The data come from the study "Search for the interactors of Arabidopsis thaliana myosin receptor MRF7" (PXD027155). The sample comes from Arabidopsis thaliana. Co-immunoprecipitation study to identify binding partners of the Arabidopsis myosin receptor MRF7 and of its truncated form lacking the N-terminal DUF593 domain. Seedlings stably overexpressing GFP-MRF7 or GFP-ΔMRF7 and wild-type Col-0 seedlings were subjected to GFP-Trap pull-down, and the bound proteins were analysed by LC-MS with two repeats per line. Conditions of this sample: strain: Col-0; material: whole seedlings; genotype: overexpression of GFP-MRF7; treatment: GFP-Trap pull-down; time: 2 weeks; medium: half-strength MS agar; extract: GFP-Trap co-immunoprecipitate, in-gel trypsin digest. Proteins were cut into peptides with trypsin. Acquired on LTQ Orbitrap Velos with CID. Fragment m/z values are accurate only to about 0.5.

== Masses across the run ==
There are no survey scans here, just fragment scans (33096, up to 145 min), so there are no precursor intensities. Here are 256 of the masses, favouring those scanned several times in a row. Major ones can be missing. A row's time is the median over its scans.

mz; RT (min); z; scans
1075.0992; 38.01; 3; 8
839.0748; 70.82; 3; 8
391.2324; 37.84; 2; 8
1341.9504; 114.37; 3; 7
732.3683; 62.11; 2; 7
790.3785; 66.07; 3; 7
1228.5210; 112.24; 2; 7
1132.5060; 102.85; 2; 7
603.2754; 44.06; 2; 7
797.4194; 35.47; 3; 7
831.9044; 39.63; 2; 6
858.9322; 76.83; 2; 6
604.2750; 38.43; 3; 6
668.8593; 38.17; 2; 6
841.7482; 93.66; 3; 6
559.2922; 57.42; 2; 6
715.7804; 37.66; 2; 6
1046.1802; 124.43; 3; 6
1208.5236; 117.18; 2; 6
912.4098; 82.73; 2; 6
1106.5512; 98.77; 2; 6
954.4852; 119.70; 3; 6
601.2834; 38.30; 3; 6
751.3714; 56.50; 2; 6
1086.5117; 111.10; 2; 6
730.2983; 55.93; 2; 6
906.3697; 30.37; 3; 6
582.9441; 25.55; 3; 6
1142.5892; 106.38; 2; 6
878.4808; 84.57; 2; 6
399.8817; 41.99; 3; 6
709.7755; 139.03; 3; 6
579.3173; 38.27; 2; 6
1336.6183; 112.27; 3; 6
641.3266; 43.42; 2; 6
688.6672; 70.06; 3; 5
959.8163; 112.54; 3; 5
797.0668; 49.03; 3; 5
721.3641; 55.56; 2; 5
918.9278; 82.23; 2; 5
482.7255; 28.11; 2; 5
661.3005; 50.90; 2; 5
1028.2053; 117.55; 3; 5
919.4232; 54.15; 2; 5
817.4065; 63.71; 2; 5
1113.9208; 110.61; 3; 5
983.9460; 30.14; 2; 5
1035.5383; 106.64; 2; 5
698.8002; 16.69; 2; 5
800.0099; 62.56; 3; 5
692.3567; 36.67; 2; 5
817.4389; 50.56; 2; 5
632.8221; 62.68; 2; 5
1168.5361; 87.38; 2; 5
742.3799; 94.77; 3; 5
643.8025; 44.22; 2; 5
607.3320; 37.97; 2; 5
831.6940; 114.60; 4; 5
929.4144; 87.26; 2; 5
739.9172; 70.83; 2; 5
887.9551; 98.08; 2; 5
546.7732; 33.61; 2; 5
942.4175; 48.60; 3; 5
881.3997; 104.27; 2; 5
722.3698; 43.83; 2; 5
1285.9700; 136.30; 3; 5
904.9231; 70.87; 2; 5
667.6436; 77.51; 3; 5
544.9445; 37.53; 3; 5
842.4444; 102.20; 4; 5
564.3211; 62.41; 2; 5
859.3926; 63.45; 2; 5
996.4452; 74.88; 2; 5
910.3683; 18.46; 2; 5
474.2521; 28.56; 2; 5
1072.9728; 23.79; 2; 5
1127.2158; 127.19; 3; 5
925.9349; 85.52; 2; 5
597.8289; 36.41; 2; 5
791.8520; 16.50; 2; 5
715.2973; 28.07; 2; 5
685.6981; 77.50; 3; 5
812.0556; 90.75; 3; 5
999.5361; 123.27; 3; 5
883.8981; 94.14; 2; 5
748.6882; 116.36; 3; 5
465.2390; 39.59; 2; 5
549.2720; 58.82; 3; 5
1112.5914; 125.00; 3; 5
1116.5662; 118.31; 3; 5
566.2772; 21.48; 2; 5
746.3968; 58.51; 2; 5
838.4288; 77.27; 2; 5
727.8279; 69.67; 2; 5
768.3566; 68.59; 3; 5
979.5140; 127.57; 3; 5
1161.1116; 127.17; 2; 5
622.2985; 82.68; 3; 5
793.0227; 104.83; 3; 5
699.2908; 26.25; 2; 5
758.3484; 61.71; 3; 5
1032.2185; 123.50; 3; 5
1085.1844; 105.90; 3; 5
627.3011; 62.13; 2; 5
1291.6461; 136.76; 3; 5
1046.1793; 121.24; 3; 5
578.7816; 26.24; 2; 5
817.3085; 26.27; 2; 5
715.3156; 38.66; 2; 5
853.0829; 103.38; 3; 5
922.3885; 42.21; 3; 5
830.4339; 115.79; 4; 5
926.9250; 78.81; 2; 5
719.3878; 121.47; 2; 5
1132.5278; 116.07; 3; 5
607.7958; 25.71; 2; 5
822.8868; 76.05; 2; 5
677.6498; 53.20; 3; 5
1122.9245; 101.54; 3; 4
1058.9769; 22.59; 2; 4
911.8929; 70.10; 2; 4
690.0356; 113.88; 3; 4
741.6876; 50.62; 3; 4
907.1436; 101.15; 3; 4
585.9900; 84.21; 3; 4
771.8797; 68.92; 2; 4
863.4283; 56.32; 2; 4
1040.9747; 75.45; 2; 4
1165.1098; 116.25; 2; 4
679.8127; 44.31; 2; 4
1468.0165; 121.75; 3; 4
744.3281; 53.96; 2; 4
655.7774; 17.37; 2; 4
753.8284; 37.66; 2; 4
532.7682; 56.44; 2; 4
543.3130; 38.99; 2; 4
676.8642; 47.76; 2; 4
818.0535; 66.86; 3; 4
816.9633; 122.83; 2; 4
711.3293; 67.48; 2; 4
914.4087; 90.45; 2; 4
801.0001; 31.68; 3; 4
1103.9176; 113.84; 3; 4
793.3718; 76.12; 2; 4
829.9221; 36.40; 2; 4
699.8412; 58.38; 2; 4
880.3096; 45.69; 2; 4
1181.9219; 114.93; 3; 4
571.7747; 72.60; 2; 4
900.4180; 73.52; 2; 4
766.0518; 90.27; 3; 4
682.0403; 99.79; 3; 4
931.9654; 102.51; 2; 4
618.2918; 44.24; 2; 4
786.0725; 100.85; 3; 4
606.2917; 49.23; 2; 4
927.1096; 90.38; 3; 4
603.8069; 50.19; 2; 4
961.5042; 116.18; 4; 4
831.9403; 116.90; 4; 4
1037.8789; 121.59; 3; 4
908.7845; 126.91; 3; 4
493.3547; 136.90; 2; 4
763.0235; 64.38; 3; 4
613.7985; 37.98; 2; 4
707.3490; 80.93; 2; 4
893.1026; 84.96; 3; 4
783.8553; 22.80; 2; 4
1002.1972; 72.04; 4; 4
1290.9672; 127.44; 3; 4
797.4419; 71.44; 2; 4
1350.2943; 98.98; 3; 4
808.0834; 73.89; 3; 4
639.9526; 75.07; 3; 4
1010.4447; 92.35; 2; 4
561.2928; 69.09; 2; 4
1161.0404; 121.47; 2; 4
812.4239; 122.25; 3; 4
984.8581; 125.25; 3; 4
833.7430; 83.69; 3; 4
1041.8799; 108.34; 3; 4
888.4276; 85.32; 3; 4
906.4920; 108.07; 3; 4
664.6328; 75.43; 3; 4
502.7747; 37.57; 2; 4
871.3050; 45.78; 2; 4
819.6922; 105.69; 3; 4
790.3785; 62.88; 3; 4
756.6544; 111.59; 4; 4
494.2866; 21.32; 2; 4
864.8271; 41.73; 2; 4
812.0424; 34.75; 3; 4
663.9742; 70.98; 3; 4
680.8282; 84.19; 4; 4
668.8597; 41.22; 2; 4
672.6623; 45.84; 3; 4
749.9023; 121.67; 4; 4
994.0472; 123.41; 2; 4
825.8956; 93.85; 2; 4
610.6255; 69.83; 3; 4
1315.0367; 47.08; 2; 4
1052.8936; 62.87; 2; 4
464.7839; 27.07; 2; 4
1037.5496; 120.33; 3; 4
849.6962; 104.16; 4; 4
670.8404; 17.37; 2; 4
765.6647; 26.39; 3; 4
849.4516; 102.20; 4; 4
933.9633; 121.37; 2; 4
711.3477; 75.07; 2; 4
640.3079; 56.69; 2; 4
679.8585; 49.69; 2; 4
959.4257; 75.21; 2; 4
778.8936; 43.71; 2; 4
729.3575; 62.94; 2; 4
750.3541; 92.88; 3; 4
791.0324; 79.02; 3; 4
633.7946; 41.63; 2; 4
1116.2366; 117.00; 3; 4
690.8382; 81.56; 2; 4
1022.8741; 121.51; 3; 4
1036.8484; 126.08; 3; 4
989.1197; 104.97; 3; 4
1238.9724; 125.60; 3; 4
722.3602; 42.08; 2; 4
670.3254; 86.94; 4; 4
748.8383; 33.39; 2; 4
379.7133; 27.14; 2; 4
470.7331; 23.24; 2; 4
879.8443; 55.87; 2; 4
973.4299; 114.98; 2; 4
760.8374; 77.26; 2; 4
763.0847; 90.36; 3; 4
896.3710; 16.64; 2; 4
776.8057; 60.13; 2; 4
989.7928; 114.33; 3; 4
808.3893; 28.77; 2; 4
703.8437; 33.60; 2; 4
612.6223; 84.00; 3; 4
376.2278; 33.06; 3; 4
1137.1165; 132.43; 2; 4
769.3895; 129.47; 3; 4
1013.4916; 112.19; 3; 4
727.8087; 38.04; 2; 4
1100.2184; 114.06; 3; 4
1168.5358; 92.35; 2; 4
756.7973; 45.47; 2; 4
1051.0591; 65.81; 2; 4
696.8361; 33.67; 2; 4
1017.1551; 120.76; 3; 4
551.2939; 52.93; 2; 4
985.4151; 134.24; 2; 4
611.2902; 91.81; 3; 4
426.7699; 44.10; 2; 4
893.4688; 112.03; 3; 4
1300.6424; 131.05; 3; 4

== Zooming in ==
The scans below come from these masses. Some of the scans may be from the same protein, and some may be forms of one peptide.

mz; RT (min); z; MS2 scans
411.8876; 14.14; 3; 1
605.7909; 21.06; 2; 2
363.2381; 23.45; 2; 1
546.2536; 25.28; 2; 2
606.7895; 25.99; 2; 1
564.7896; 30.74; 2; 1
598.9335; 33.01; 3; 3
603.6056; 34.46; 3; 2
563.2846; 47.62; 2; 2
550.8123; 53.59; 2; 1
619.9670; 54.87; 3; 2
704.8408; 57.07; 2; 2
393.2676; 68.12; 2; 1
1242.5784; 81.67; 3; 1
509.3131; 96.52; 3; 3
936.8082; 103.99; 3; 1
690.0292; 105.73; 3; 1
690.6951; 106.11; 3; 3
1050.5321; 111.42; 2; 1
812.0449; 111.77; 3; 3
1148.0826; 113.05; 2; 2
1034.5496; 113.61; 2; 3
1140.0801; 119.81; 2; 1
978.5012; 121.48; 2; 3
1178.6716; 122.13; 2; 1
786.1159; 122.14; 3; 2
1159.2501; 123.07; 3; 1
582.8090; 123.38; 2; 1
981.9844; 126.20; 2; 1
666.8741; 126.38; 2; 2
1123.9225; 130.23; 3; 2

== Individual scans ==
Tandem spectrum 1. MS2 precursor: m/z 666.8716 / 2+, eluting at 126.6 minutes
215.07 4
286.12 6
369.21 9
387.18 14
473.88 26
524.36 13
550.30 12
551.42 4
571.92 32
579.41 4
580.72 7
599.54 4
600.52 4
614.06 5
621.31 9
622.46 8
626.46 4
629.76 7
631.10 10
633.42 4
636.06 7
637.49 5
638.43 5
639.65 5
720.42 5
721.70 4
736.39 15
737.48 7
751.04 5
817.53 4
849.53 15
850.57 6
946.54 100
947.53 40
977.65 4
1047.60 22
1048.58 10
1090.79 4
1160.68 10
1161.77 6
Identified fragments: 550.30: y4; 736.39: y5; 849.53: y6; 946.54: y7; 473.88: y7^2; 1047.60: y8; 524.36: y8^2; 1160.68: y9; 286.12: b3; 387.18: b4; 571.92: y9-H2O^2; 369.21: b4-H2O; 579.41: b6-H2O; 551.42: y4 iso1; 737.48: y5 iso1; 850.57: y6 iso1; 947.53: y7 iso1; 1048.58: y8 iso1; 1161.77: y9 iso1
Rank 1: TALTPLWFLDR (prob. 0.99)
Source protein: Acetate/butyrate--CoA ligase AAE7, peroxisomal (AAE7, Q8VZF1)

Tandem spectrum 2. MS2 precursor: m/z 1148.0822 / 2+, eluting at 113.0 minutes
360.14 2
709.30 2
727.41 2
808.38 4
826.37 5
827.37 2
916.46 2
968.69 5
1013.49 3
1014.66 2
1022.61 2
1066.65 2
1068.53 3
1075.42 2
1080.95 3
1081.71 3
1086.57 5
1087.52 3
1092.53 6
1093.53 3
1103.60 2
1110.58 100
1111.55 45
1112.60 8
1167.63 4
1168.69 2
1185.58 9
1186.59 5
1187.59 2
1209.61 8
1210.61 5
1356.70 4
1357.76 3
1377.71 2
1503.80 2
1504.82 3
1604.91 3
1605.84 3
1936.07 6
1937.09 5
Identified fragments: 916.46: y12; 1013.49: y13; 1110.58: y14; 1209.61: y15; 1356.70: y16; 1503.80: y17; 1604.91: y18; 1936.07: y21; 968.69: y21^2; 360.14: b3; 1086.57: b9; 1185.58: b10; 1092.53: y14-H2O; 1068.53: b9-H2O; 1167.63: b10-H2O; 1014.66: y13 iso1; 1087.52: b9 iso1; 1111.55: y14 iso1; 1168.69: b10-H2O iso1; 1186.59: b10 iso1; 1210.61: y15 iso1; 1357.76: y16 iso1; 1504.82: y17 iso1; 1605.84: y18 iso1; 1937.09: y21 iso1
Rank 1: M[Oxidation]LVPYATFFVPPGTGGGGGGTPAK (prob. 0.90)
Source protein: Cytochrome b6-f complex iron-sulfur subunit, chloroplastic (petC, Q9ZR03)

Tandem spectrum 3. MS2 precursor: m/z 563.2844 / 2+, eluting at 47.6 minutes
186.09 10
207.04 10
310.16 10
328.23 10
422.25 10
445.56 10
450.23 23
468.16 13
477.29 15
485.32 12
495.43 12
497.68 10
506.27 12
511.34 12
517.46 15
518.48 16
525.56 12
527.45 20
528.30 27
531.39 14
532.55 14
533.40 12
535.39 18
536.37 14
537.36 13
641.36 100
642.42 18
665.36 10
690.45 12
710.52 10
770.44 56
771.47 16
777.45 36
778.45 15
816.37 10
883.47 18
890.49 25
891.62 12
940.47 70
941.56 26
Identified fragments: 310.16: y2; 641.36: y5; 770.44: y6; 883.47: y7; 940.47: y8; 186.09: b2; 485.32: b5; 816.37: b8; 468.16: b5-NH3; 328.23: a4; 642.42: y5 iso1; 771.47: y6 iso1; 941.56: y8 iso1
Rank 1: GQGLEPYAYK (prob. 0.99)
Source protein: Lysine--tRNA ligase, chloroplastic/mitochondrial (OVA5, Q9LJE2)

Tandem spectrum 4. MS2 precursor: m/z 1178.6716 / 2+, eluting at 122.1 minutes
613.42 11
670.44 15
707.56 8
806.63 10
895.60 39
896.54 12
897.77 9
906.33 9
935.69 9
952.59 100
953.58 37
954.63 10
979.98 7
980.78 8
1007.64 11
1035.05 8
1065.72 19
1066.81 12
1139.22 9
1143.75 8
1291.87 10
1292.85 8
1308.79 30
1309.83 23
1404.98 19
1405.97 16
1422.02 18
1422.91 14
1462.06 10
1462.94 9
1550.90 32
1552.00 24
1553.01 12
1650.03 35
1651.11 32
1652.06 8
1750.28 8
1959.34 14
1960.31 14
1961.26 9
Identified fragments: 613.42: y5; 670.44: y6; 895.60: y8; 952.59: y9; 1065.72: y10; 1308.79: y12; 1422.02: y13; 1550.90: y14; 1650.03: y15; 1959.34: y18; 979.98: y18^2; 707.56: b7; 806.63: b8; 935.69: b9; 1291.87: b12; 1404.98: b13; 1462.06: b14; 896.54: y8 iso1; 953.58: y9 iso1; 1066.81: y10 iso1; 1292.85: b12 iso1; 1309.83: y12 iso1; 1405.97: b13 iso1; 1422.91: y13 iso1; 1462.94: b14 iso1; 1552.00: y14 iso1; 1651.11: y15 iso1; 1960.31: y18 iso1
Rank 1: LGVQPLVVELDQLGPQGPQLQK (prob. 0.90)
Source protein: Glutaredoxin-C5, chloroplastic (GRXC5, Q8GWS0)

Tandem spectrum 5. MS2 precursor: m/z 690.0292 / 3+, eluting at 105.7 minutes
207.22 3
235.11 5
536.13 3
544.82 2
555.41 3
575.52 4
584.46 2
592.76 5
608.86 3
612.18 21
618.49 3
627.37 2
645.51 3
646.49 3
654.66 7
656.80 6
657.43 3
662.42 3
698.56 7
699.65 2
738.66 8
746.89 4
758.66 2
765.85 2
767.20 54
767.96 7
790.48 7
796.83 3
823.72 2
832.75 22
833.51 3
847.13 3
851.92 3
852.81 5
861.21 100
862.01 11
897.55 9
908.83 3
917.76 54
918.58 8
Identified fragments: -
Rank 1: unassigned

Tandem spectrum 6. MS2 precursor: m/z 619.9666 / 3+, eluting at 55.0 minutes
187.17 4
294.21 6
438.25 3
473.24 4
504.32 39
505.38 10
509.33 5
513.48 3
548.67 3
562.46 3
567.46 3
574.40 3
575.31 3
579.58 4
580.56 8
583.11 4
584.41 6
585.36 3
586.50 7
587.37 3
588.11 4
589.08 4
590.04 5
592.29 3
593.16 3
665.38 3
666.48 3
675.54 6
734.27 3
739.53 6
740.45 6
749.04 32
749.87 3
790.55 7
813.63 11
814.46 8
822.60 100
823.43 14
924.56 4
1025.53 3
Identified fragments: 438.25: y4; 1025.53: y10; 513.48: y10^2; 749.04: y14^2; 822.60: y15^2; 665.38: b5; 592.29: y6-H2O; 504.32: y10-H2O^2; 813.63: y15-H2O^2; 580.56: y16-H2O^3; 187.17: a2
Rank 1: TLM[Oxidation]FRPADGNETAGAYK (prob. 0.99)
Source protein: Transketolase-1, chloroplastic (TKL-1, Q8RWV0)

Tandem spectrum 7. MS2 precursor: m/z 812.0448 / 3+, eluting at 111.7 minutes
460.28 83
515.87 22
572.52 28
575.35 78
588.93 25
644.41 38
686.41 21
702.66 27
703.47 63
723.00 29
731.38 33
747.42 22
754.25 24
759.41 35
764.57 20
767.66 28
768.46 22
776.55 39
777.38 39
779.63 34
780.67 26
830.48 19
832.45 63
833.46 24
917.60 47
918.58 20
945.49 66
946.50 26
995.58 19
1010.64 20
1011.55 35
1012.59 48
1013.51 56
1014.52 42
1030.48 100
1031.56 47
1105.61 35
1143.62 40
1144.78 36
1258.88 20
Identified fragments: -
Rank 1: unidentified

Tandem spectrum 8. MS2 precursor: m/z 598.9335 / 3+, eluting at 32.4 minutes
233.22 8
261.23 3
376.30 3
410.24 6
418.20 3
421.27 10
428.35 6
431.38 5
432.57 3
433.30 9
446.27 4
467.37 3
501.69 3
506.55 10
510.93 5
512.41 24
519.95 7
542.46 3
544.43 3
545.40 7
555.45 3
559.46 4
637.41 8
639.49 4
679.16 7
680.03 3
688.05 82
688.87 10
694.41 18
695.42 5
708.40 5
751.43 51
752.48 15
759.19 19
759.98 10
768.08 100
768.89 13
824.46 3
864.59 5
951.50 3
Identified fragments: 431.38: y4; 545.40: y5; 708.40: y6; 559.46: y10^2; 639.49: y11^2; 688.05: y12^2; 768.08: y13^2; 512.41: y13^3; 824.46: y14^2; 261.23: b2; 421.27: b3; 759.19: y13-H2O^2; 506.55: y13-H2O^3; 233.22: a2
Rank 1: FLC[Carbamidomethyl]PC[Carbamidomethyl]HGSQYNAQGR (prob. 0.99)
Source protein: Cytochrome b6-f complex iron-sulfur subunit, chloroplastic (petC, Q9ZR03)

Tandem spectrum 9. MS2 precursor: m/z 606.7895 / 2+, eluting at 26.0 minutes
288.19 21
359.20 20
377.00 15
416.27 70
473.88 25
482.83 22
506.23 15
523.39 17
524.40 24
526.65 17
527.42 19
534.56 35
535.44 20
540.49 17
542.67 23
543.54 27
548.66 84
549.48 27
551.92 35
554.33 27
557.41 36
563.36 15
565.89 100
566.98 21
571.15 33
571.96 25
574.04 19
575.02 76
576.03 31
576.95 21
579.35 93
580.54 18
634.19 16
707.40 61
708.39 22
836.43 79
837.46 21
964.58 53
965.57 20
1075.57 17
Identified fragments: 288.19: y2; 359.20: y3; 416.27: y4; 579.35: y5; 707.40: y6; 836.43: y7; 964.58: y8; 482.83: y8^2; 506.23: b4; 634.19: b5; 473.88: y8-H2O^2; 524.40: y9-H2O^2; 580.54: y5 iso1; 708.39: y6 iso1; 837.46: y7 iso1; 965.57: y8 iso1
Rank 1: M[Oxidation]TQEQYGALR (prob. 0.99)
Source protein: GATA-type transcription activator N-terminal domain-containing protein (At3g56290, A0A384KZA2)

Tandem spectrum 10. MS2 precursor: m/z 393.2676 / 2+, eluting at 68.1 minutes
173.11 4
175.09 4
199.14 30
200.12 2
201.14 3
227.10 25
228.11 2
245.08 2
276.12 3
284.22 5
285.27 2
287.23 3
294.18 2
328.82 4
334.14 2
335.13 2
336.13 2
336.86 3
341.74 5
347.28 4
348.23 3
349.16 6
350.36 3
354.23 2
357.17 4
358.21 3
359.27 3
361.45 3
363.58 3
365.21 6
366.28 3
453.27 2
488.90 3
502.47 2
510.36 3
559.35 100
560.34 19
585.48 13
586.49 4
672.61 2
Identified fragments: 175.09: y1; 276.12: y2; 559.35: y5; 227.10: b2; 284.22: b3; 510.36: b5; 199.14: a2; 560.34: y5 iso1
Rank 1: LIGILTR (prob. 0.50); or IIGIITR (prob. 0.50)
Source protein: CBS domain-containing protein CBSX2, chloroplastic (CBSX2, Q9C5D0) (or a close relative)

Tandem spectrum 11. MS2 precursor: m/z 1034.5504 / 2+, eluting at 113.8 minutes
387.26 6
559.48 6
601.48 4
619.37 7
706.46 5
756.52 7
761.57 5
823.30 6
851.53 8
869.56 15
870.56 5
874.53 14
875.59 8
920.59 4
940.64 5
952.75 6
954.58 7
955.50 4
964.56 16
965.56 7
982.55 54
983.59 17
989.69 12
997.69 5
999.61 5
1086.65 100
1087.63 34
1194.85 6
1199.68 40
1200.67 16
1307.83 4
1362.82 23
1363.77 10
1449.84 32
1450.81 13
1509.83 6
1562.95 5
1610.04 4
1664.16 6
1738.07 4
Identified fragments: 559.48: y5; 761.57: y7; 874.53: y8; 989.69: y9; 1086.65: y10; 1199.68: y11; 1362.82: y12; 1449.84: y13; 1562.95: y14; 619.37: b5; 706.46: b6; 869.56: b7; 982.55: b8; 1194.85: b10; 1307.83: b11; 1509.83: b13; 1738.07: b15; 387.26: b3-H2O; 601.48: b5-H2O; 851.53: b7-H2O; 964.56: b8-H2O; 954.58: a8; 870.56: b7 iso1; 875.59: y8 iso1; 983.59: b8 iso1; 1087.63: y10 iso1; 1200.67: y11 iso1; 1363.77: y12 iso1; 1450.81: y13 iso1
Rank 1: KFETLSYLPDLSDVELAK (prob. 0.99)
Source protein: Ribulose bisphosphate carboxylase small subunit 2B, chloroplastic (RBCS-2B, P10797) (or a close relative)

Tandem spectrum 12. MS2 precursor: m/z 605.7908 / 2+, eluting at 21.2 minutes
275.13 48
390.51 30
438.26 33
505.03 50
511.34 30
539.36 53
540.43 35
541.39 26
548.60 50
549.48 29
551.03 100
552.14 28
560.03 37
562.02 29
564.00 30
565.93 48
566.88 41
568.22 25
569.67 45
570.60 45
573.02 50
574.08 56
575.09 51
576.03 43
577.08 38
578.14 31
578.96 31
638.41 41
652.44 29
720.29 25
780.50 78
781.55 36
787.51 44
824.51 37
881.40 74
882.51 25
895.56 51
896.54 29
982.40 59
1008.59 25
Identified fragments: 275.13: y3; 438.26: y4; 638.41: y6; 824.51: y8; 881.40: y9; 982.40: y10; 573.02: b7; 511.34: y11-H2O^2; 568.22: y12-H2O^2; 882.51: y9 iso1
Rank 1: GNGTGGESIYGAK (prob. 0.99)
Source protein: Peptidyl-prolyl cis-trans isomerase CYP19-2 (CYP19-2, Q9SKQ0)

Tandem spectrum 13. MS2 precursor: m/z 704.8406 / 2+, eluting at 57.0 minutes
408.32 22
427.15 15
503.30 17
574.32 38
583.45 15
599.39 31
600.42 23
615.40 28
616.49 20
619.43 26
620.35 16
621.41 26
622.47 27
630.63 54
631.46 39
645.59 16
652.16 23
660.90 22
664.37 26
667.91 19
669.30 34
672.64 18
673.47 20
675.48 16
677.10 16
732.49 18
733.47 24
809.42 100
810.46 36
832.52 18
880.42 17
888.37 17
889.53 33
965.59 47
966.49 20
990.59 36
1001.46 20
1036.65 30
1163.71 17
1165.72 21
Identified fragments: 408.32: y3; 621.41: y5; 809.42: y7; 965.59: y9; 1036.65: y10; 1165.72: y11; 1001.46: b10; 427.15: b4-NH3; 583.45: y11^2 or b6-NH3; 810.46: y7 iso1; 966.49: y9 iso1
Rank 1: DQEAGVTSNVFNK (prob. 0.99)
Source protein: Protein NRT1/ PTR FAMILY 6.3 (NPF6.3, Q05085)

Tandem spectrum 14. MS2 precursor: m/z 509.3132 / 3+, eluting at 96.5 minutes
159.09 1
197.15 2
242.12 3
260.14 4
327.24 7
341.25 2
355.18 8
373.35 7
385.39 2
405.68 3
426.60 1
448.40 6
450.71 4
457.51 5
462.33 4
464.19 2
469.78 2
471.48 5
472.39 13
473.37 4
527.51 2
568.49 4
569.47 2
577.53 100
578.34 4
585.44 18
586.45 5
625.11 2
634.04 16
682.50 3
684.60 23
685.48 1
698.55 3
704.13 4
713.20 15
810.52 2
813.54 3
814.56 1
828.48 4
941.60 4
Identified fragments: 472.39: y4; 585.44: y5; 698.55: y6; 813.54: y7; 684.60: y12^2; 713.20: y13^2; 159.09: b2; 828.48: b8; 704.13: y13-H2O^2; 405.68: b8-H2O^2; 577.53: y10^2 or b11^2; 634.04: y11^2 or b12^2; 473.37: y4 iso1; 586.45: y5 iso1; 814.56: y7 iso1
Rank 1: TGTIPDKDILVLIK (prob. 0.99)
Source protein: S-adenosylmethionine synthase 3 (METK3, Q9SJL8)

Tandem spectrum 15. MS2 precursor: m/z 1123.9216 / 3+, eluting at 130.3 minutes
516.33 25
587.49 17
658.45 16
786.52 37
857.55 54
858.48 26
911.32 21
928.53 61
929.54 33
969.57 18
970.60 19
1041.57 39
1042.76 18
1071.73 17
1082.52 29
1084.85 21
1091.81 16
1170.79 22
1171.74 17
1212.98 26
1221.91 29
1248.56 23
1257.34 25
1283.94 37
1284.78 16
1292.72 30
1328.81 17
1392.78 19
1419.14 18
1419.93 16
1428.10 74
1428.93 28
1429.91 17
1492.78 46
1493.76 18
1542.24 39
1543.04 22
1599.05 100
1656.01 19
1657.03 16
Identified fragments: 516.33: y4; 587.49: y5; 658.45: y6; 786.52: y7; 857.55: y8; 928.53: y9; 1041.57: y10; 1170.79: y11; 1283.94: y12; 1656.01: b16; 1221.91: b24^2; 1257.34: b25^2; 1292.72: b26^2; 1428.10: b29^2; 1542.24: b31^2; 970.60: b20-H2O^2; 1091.81: b22-H2O^2; 858.48: y8 iso1; 929.54: y9 iso1; 1042.76: y10 iso1; 1171.74: y11 iso1; 1284.78: y12 iso1; 1657.03: b16 iso1
Rank 1: TISDDSSGNKPDVILIGTGSELEIAAQAAEVLR (prob. 0.90)
Source protein: Transketolase-1, chloroplastic (TKL-1, Q8RWV0)

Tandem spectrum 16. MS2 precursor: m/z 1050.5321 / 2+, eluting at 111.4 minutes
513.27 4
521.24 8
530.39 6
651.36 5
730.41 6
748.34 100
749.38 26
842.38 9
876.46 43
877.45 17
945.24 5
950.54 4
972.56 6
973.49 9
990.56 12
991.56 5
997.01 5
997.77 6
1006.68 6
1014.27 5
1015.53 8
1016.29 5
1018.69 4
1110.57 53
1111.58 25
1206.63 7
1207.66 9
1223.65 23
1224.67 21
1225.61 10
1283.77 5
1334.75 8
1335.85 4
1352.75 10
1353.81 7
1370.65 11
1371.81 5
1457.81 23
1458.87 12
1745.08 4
Identified fragments: 651.36: y6; 748.34: y7; 876.46: y8; 1110.57: y10; 1223.65: y11; 1370.65: y12; 1457.81: y13; 1745.08: y15; 530.39: b4; 877.45: b7; 990.56: b8; 1224.67: b10; 1352.75: b11; 513.27: b4-NH3; 972.56: b8-H2O; 973.49: b8-NH3; 1207.66: b10-NH3; 1334.75: b11-H2O; 749.38: y7 iso1; 991.56: b8 iso1; 1111.58: y10 iso1; 1225.61: b10 iso1; 1353.81: b11 iso1; 1371.81: y12 iso1; 1458.87: y13 iso1
Rank 1: QVQC[Propionamide]ISFIAYKPPSFTEA (prob. 0.70)
Source protein: Ribulose bisphosphate carboxylase small subunit 2B, chloroplastic (RBCS-2B, P10797) (or a close relative), if the peptide is right

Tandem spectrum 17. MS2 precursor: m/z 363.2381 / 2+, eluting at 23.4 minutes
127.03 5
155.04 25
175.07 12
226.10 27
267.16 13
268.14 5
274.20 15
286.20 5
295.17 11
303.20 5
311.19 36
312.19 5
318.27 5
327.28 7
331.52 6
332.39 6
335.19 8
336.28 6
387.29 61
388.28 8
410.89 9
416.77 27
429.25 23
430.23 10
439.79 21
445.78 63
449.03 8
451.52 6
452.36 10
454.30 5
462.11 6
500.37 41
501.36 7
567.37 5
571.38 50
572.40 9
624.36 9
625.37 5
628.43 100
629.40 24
Identified fragments: 175.07: y1; 274.20: y2; 387.29: y3; 500.37: y4; 571.38: y5; 286.20: y5^2; 628.43: y6; 155.04: b2; 226.10: b3; 452.36: b5; 127.03: a2; 388.28: y3 iso1; 501.36: y4 iso1; 572.40: y5 iso1; 629.40: y6 iso1
Rank 1: PGAIIVR (prob. 0.99)
Source protein: Large ribosomal subunit protein bL27c (RPL27, Q9FLN4)

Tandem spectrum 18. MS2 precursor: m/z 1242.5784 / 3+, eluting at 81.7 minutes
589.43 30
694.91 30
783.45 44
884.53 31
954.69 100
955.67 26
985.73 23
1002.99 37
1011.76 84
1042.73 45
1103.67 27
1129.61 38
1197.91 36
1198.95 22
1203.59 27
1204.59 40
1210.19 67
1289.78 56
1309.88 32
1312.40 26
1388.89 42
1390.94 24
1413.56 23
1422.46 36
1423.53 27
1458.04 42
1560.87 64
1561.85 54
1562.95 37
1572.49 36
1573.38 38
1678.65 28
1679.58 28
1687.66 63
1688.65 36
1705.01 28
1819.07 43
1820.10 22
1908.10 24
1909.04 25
Identified fragments: 589.43: y5; 783.45: y7; 884.53: y8; 985.73: y9; 1042.73: y10; 1129.61: y11; 1289.78: y12; 1388.89: y13; 694.91: y13^2; 1560.87: y15; 1908.10: y18; 954.69: y18^2; 1011.76: y19^2; 1197.91: y23^2; 1312.40: y25^2; 1422.46: y27^2; 1458.04: y28^2; 1687.66: y32^2; 1103.67: b11; 1204.59: b12; 1705.01: b17; 1819.07: b18; 1678.65: y32-H2O^2; 1561.85: y15 iso1; 1820.10: b18 iso1; 1909.04: y18 iso1
Rank 1: VPGVTQTEAGYTQGTVDNPSYGDVC[Carbamidomethyl]SGTTGHSEVVR (prob. 0.99)
Source protein: Peptide methionine sulfoxide reductase A3 (MSRA3, Q9LY14)

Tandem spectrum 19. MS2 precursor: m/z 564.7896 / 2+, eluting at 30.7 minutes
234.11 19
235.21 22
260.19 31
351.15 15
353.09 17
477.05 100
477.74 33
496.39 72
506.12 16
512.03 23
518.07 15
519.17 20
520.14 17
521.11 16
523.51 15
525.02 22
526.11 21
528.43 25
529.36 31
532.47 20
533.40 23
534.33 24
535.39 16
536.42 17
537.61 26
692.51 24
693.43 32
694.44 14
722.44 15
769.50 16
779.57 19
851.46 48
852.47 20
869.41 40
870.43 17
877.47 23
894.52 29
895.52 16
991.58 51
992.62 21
Identified fragments: 260.19: y2; 779.57: y6; 894.52: y7; 991.58: y8; 496.39: y8^2; 235.21: b2; 869.41: b7; 877.47: y7-NH3; 722.44: b6-H2O; 851.46: b7-H2O; 852.47: b7-H2O iso1; 870.43: b7 iso1; 895.52: y7 iso1; 992.62: y8 iso1
Rank 1: HPDNYIEIK (prob. 0.98)
Source protein: Acetate/butyrate--CoA ligase AAE7, peroxisomal (AAE7, Q8VZF1)

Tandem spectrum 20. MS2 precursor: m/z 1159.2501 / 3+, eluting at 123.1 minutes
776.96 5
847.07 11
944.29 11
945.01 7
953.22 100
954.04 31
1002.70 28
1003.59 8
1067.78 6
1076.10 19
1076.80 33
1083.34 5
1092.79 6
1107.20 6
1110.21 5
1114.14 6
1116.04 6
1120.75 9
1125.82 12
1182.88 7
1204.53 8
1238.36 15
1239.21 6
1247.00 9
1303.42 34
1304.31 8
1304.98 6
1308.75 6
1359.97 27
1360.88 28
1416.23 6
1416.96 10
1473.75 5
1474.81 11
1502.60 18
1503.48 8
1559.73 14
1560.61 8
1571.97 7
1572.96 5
Identified fragments: 847.07: y15^2; 953.22: y17^2; 1002.70: y18^2; 1076.10: y19^2; 1125.82: y20^2; 1182.88: y21^2; 1247.00: y22^2; 1303.42: y23^2; 1359.97: y24^2; 1416.23: y25^2; 1473.75: y26^2; 1502.60: y27^2; 1559.73: y28^2; 1571.97: b14; 1092.79: b19^2; 1308.75: b12-NH3; 1572.96: b14 iso1
Rank 1: MVQNGDILLQNVFVPDEDRLPGVNSFQDTSK (prob. 0.90)
Source protein: Acyl-coenzyme A oxidase 4, peroxisomal (ACX4, Q96329)

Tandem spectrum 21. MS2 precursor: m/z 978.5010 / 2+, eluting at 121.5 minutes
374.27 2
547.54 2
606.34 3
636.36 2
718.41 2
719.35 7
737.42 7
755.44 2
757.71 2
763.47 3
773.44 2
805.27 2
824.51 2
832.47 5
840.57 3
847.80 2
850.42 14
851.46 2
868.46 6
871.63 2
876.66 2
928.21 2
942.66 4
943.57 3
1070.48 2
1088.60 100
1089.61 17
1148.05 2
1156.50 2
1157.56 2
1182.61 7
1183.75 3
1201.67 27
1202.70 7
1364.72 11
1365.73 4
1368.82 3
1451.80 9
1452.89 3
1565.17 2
Identified fragments: 547.54: y5; 763.47: y7; 876.66: y8; 1088.60: y10; 1201.67: y11; 1364.72: y12; 1451.80: y13; 755.44: b6; 868.46: b7; 824.51: y15-H2O^2; 374.27: b3-H2O; 737.42: b6-H2O; 850.42: b7-H2O; 840.57: a7; 1089.61: y10 iso1; 1202.70: y11 iso1; 1365.73: y12 iso1; 1452.89: y13 iso1
Rank 1: FE[Methyl]TLSYLPDLTDSELAK (prob. 0.80)
Source protein: Ribulose bisphosphate carboxylase small subunit 1A, chloroplastic (RBCS-1A, P10795), if the peptide is right

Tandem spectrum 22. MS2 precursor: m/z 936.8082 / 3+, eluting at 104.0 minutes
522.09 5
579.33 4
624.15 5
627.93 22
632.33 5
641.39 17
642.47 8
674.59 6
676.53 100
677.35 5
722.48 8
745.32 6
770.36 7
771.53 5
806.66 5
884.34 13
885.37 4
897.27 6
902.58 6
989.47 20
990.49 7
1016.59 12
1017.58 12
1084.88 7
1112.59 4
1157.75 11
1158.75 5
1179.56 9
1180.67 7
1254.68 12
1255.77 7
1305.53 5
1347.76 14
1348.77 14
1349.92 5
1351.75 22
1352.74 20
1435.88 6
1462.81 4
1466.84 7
Identified fragments: 641.39: y6; 770.36: y7; 1179.56: y10; 1347.76: y12; 674.59: y12^2; 902.58: b8; 884.34: b8-H2O; 1112.59: b11-NH3; 722.48: b14-H2O^2 or b7-NH3; 1016.59: y9 or b10; 1180.67: y10 iso1; 1348.77: y12 iso1
Rank 1: QAEANKPYGGIC[Propionamide]ASPAYVFEPNGLLK (prob. 0.35)
Source protein: Protein DJ-1 homolog A (DJ1A, Q9FPF0), if the peptide is right

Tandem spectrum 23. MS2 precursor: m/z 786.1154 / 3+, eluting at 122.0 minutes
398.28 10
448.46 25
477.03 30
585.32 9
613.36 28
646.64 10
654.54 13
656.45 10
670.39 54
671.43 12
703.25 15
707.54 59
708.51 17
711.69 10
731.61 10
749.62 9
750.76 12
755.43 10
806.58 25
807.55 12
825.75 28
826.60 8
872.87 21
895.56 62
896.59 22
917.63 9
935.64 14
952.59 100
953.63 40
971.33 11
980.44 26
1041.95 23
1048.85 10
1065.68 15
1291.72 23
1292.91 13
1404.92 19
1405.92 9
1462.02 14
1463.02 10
Same neutral mass as scan 4, at another charge and at about the same time. The peaks in common include scan 4's b13, b14, y5, y6, y8, y9, y10 and y18^2.
Identified fragments: 613.36: y5; 670.39: y6; 895.56: y8; 448.46: y8^2; 952.59: y9; 477.03: y9^2; 1065.68: y10; 711.69: y13^2; 825.75: y15^2; 980.44: y18^2; 398.28: b4; 707.54: b7; 806.58: b8; 935.64: b9; 1048.85: b10; 646.64: b12^2; 1404.92: b13; 703.25: b13^2; 1462.02: b14; 731.61: b14^2; 872.87: b17^2; 1041.95: b20^2; 971.33: y18-H2O^2; 917.63: b9-H2O; 1291.72: b12 or y12-NH3; 671.43: y6 iso1; 708.51: b7 iso1; 807.55: b8 iso1; 896.59: y8 iso1; 953.63: y9 iso1; 1405.92: b13 iso1; 1463.02: b14 iso1
Rank 1: LGVQPLVVELDQLGPQGPQLQK (prob. 0.90)
Source protein: Glutaredoxin-C5, chloroplastic (GRXC5, Q8GWS0)

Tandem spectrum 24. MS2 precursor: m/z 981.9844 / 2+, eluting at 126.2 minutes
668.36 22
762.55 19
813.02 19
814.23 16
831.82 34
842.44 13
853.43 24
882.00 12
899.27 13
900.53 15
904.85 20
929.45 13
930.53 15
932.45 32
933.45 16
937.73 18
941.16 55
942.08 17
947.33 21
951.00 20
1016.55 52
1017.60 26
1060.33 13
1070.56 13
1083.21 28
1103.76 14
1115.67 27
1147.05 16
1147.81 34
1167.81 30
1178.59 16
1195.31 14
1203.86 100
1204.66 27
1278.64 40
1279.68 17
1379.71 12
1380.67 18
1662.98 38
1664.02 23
Identified fragments: 853.43: y7; 1016.55: y8; 1115.67: y9; 1278.64: y10; 1379.71: y11; 1662.98: y14; 831.82: y14^2; 947.33: b9; 668.36: b7-NH3; 929.45: b9-H2O; 930.53: b9-NH3; 1017.60: y8 iso1; 1279.68: y10 iso1; 1664.02: y14 iso1
Rank 1: QTAPDATYVYFM[Oxidation]DLLAK (prob. 0.90)
Source protein: 26S proteasome non-ATPase regulatory subunit 8 homolog A (RPN12A, Q9SGW3)

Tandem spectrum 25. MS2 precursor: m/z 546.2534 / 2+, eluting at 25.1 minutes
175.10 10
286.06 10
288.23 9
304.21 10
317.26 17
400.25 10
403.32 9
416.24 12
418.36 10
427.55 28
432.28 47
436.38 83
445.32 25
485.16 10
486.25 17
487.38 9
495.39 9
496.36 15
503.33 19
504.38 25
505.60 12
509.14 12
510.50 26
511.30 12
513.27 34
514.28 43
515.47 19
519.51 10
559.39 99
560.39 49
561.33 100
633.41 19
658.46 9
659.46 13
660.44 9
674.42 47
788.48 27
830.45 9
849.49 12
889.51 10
Identified fragments: 317.26: y3; 432.28: y4; 561.33: y5; 674.42: y6; 788.48: y7; 889.51: y8; 445.32: y8^2; 304.21: b3; 418.36: b4; 436.38: y8-H2O^2; 400.25: b4-H2O; 513.27: b5-H2O; 514.28: b5-NH3; 503.33: a5; 175.10: a2 or y1; 515.47: b5-NH3 iso1
Rank 1: DSTNLEDAAR (prob. 0.99)
Source protein: CBS domain-containing protein CBSX2, chloroplastic (CBSX2, Q9C5D0)

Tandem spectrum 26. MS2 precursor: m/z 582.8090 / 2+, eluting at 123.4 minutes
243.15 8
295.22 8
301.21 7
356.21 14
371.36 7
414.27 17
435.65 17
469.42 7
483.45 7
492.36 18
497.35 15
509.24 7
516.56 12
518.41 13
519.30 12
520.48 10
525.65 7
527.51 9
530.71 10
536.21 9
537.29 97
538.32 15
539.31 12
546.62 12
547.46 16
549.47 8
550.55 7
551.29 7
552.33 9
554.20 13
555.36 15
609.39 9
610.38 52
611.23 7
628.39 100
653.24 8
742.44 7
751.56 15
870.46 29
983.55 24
Identified fragments: 295.22: y2; 537.29: y4; 751.56: y6; 301.21: b2; 414.27: b3; 628.39: b5; 742.44: b6; 870.46: b7; 983.55: b8; 497.35: b4-H2O; 610.38: b5-H2O; 538.32: y4 iso1; 611.23: b5-H2O iso1
Rank 1: NWITINQLY (prob. 0.99)
Source protein: Myrosinase 1 (TGG1, P37702)

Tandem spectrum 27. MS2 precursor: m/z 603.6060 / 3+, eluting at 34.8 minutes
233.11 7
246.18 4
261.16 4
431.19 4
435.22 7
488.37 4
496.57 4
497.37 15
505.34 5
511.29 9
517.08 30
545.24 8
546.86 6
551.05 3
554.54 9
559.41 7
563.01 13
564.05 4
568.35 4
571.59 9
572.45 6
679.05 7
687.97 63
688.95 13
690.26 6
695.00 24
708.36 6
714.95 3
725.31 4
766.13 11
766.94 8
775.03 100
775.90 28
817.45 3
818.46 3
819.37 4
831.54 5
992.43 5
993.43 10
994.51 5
Against scan 8, this peptide measures about 14.02 Da heavier. Shared peaks include scan 8's b2, y4, y5, y6, y10^2 and y12^2. Shifted by that mass, divided by the ion's charge: that scan's b3 to 435.22, y13^2 to 775.03, y13^3 to 517.08, y14^2 to 831.54.
Identified fragments: 431.19: y4; 545.24: y5; 708.36: y6; 559.41: y10^2; 687.97: y12^2; 775.03: y13^2; 517.08: y13^3; 831.54: y14^2; 554.54: y14^3; 261.16: b2; 435.22: b3; 725.31: b12^2; 766.13: y13-H2O^2; 233.11: a2; 511.29: y13-H2O^3 or y13-NH3^3
Rank 1: FLC[Propionamide]PC[Carbamidomethyl]HGSQYNAQGR (prob. 0.90)
Source protein: Cytochrome b6-f complex iron-sulfur subunit, chloroplastic (petC, Q9ZR03)

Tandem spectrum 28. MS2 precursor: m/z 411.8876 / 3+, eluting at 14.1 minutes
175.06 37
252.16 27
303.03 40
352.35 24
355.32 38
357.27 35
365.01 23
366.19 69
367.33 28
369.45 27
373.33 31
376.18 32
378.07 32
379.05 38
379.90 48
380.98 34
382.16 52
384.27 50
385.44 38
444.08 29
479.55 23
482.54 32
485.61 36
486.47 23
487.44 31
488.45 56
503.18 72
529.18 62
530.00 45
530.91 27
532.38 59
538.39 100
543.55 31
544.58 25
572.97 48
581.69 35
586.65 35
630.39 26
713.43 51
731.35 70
Identified fragments: 175.06: y1; 303.03: y2; 503.18: y4; 252.16: y4^2; 538.39: y9^2; 581.69: y10^2; 630.39: b6; 731.35: b7; 366.19: b7^2
Rank 1: ASVKDETLSQR (prob. 0.99)
Source protein: Protein CHLORORESPIRATORY REDUCTION 41, chloroplastic (CRR41, Q9C685)

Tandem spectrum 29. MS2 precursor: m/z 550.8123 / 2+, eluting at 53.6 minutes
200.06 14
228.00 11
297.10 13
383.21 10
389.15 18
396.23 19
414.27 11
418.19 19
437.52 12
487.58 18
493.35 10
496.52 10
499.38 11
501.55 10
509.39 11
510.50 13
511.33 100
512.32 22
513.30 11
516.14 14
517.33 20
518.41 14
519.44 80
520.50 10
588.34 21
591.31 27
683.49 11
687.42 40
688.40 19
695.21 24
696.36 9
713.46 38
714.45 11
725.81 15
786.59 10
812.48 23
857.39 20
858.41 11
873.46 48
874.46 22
Identified fragments: 418.19: y3; 517.33: y4; 588.34: y5; 687.42: y6; 786.59: y7; 873.46: y8; 437.52: y8^2; 228.00: b2; 414.27: b4; 683.49: b7; 857.39: b8; 297.10: b3-H2O; 396.23: b4-H2O; 200.06: a2; 688.40: y6 iso1; 858.41: b8 iso1; 874.46: y8 iso1
Rank 1: NISVVAVC[Propionamide]PK (prob. 0.90)
Source protein: Ketol-acid reductoisomerase, chloroplastic (At3g58610, Q05758)

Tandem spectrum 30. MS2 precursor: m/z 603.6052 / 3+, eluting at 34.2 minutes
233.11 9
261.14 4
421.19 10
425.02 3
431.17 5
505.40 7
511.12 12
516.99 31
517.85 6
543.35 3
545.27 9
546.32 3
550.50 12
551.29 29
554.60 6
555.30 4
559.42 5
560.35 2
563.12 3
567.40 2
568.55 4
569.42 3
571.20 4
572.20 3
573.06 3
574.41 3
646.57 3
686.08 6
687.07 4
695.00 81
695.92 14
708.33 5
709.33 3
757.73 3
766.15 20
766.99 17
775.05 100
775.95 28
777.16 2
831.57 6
The same precursor as scan 27. A modification may sit on another residue here, which would move the fragments between the two sites. The peaks in common include scan 27's b2, y5, y6, y10^2, y13^2, y13^3 and y14^2.
Identified fragments: 545.27: y5; 708.33: y6; 559.42: y10^2; 695.00: y12^2; 775.05: y13^2; 516.99: y13^3; 831.57: y14^2; 261.14: b2; 421.19: b3; 551.29: b9^2; 233.11: a2; 546.32: y5 iso1; 709.33: y6 iso1
Rank 1: FLC[Carbamidomethyl]PC[Propionamide]HGSQYNAQGR (prob. 0.85)
Source protein: Cytochrome b6-f complex iron-sulfur subunit, chloroplastic (petC, Q9ZR03)

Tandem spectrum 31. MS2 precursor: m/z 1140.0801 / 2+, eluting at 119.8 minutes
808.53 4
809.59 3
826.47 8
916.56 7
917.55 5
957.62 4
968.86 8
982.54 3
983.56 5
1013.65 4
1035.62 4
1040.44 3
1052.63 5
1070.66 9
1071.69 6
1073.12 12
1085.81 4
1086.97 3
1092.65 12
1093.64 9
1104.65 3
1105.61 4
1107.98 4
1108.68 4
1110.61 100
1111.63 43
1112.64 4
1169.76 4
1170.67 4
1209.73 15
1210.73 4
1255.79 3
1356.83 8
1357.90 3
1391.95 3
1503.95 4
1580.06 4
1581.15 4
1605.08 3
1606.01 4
Against scan 2, the neutral mass is about 16.00 Da lighter. Recurring here: scan 2's y12, y13, y14, y15, y16 and y21^2. Shifted by that mass: that scan's b9 to 1070.66, b10 to 1169.76.
Identified fragments: 916.56: y12; 1013.65: y13; 1110.61: y14; 1209.73: y15; 1356.83: y16; 968.86: y21^2; 1070.66: b9; 1169.76: b10; 1092.65: y14-H2O; 1052.63: b9-H2O; 917.55: y12 iso1; 1071.69: b9 iso1; 1111.63: y14 iso1; 1210.73: y15 iso1; 1357.90: y16 iso1
Rank 1: MLVPYATFFVPPGTGGGGGGTPAK (prob. 0.90)
Source protein: Cytochrome b6-f complex iron-sulfur subunit, chloroplastic (petC, Q9ZR03)

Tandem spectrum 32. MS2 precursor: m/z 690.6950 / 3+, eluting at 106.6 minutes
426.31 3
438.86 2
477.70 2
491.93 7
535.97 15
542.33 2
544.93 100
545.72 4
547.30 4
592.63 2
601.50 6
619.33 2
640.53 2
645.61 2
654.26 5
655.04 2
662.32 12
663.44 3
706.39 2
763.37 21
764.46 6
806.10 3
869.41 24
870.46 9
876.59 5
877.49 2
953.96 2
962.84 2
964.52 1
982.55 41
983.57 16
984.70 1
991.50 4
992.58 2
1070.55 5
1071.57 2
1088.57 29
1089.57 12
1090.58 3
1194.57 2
Identified fragments: 547.30: y5; 662.32: y6; 763.37: y7; 876.59: y8; 991.50: y9; 1088.57: y10; 544.93: y10^2; 601.50: y11^2; 619.33: b5; 706.39: b6; 869.41: b7; 982.55: b8; 491.93: b8^2; 1194.57: b10; 654.26: b11^2; 806.10: b14^2; 1070.55: y10-H2O; 535.97: y10-H2O^2; 663.44: y6 iso1; 764.46: y7 iso1; 877.49: y8 iso1; 983.57: b8 iso1; 992.58: y9 iso1; 1071.57: y10-H2O iso1; 1089.57: y10 iso1
Rank 1: KFETLSYLPDLTDSELAK (prob. 0.99)
Source protein: Ribulose bisphosphate carboxylase small subunit 1A, chloroplastic (RBCS-1A, P10795)

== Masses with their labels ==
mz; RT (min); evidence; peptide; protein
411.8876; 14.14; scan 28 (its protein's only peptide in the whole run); ASVKDETLSQR; CRR41 (rests on one peptide)
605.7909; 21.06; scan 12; GNGTGGESIYGAK; CYP19-2
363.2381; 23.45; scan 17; PGAIIVR; RPL27
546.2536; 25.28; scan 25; DSTNLEDAAR; CBSX2
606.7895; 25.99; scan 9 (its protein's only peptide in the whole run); M[Oxidation]TQEQYGALR; GATA-type transcription activator N-terminal domain-containing protein (A0A384KZA2) (rests on one peptide)
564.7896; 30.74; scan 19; HPDNYIEIK; AAE7
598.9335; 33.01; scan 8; FLC[Carbamidomethyl]PC[Carbamidomethyl]HGSQYNAQGR; petC
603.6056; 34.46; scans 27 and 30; FLC[Propionamide]PC[Carbamidomethyl]HGSQYNAQGR; petC
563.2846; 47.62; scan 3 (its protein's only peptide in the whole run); GQGLEPYAYK; OVA5 (rests on one peptide)
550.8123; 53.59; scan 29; NISVVAVC[Propionamide]PK; At3g58610
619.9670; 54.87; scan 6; TLM[Oxidation]FRPADGNETAGAYK; TKL-1
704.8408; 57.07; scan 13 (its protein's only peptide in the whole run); DQEAGVTSNVFNK; NPF6.3 (rests on one peptide)
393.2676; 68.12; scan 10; LIGILTR (I or L uncertain); CBSX2 (or a close relative)
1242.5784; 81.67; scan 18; VPGVTQTEAGYTQGTVDNPSYGDVC[Carbamidomethyl]SGTTGHSEVVR; MSRA3
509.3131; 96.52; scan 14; TGTIPDKDILVLIK; METK3
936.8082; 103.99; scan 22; QAEANKPYGGIC[Propionamide]ASPAYVFEPNGLLK (only a guess); DJ1A, if the peptide is right
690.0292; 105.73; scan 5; unknown; -
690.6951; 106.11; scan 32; KFETLSYLPDLTDSELAK; RBCS-1A
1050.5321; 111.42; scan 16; QVQC[Propionamide]ISFIAYKPPSFTEA (uncertain); RBCS-2B (or a close relative), if the peptide is right
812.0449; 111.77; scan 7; unknown; -
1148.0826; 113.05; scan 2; M[Oxidation]LVPYATFFVPPGTGGGGGGTPAK; petC
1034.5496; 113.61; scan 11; KFETLSYLPDLSDVELAK; RBCS-2B (or a close relative)
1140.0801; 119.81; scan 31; MLVPYATFFVPPGTGGGGGGTPAK; petC
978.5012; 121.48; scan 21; FE[Methyl]TLSYLPDLTDSELAK (uncertain); RBCS-1A, if the peptide is right
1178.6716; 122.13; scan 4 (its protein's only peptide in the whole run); LGVQPLVVELDQLGPQGPQLQK; GRXC5 (rests on one peptide)
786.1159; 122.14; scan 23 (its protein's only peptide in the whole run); LGVQPLVVELDQLGPQGPQLQK; GRXC5 (rests on one peptide)
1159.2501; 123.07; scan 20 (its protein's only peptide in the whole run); MVQNGDILLQNVFVPDEDRLPGVNSFQDTSK; ACX4 (rests on one peptide)
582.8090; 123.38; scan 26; NWITINQLY; TGG1
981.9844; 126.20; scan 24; QTAPDATYVYFM[Oxidation]DLLAK; RPN12A
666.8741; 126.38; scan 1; TALTPLWFLDR; AAE7
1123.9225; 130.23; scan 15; TISDDSSGNKPDVILIGTGSELEIAAQAAEVLR; TKL-1

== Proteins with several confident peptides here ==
- Scans 1 and 19: 2 peptides of Acetate/butyrate--CoA ligase AAE7, peroxisomal (AAE7, Q8VZF1). These scans cover residues 20-30 and 443-451 of its 569 residues.
- Scans 2, 8, 27, 30 and 31: 2 peptides of Cytochrome b6-f complex iron-sulfur subunit, chloroplastic (petC, Q9ZR03). These scans cover residues 83-106 and 173-187 of its 229 residues.
- Scans 6 and 15: 2 peptides of Transketolase-1, chloroplastic (TKL-1, Q8RWV0). These scans cover residues 566-582 and 618-650 of its 741 residues.
- Scans 10 and 25: 2 peptides of CBS domain-containing protein CBSX2, chloroplastic (CBSX2, Q9C5D0). These scans cover residues 186-195 and 214-220 of its 238 residues. 1 of the peptides could also come from a close relative.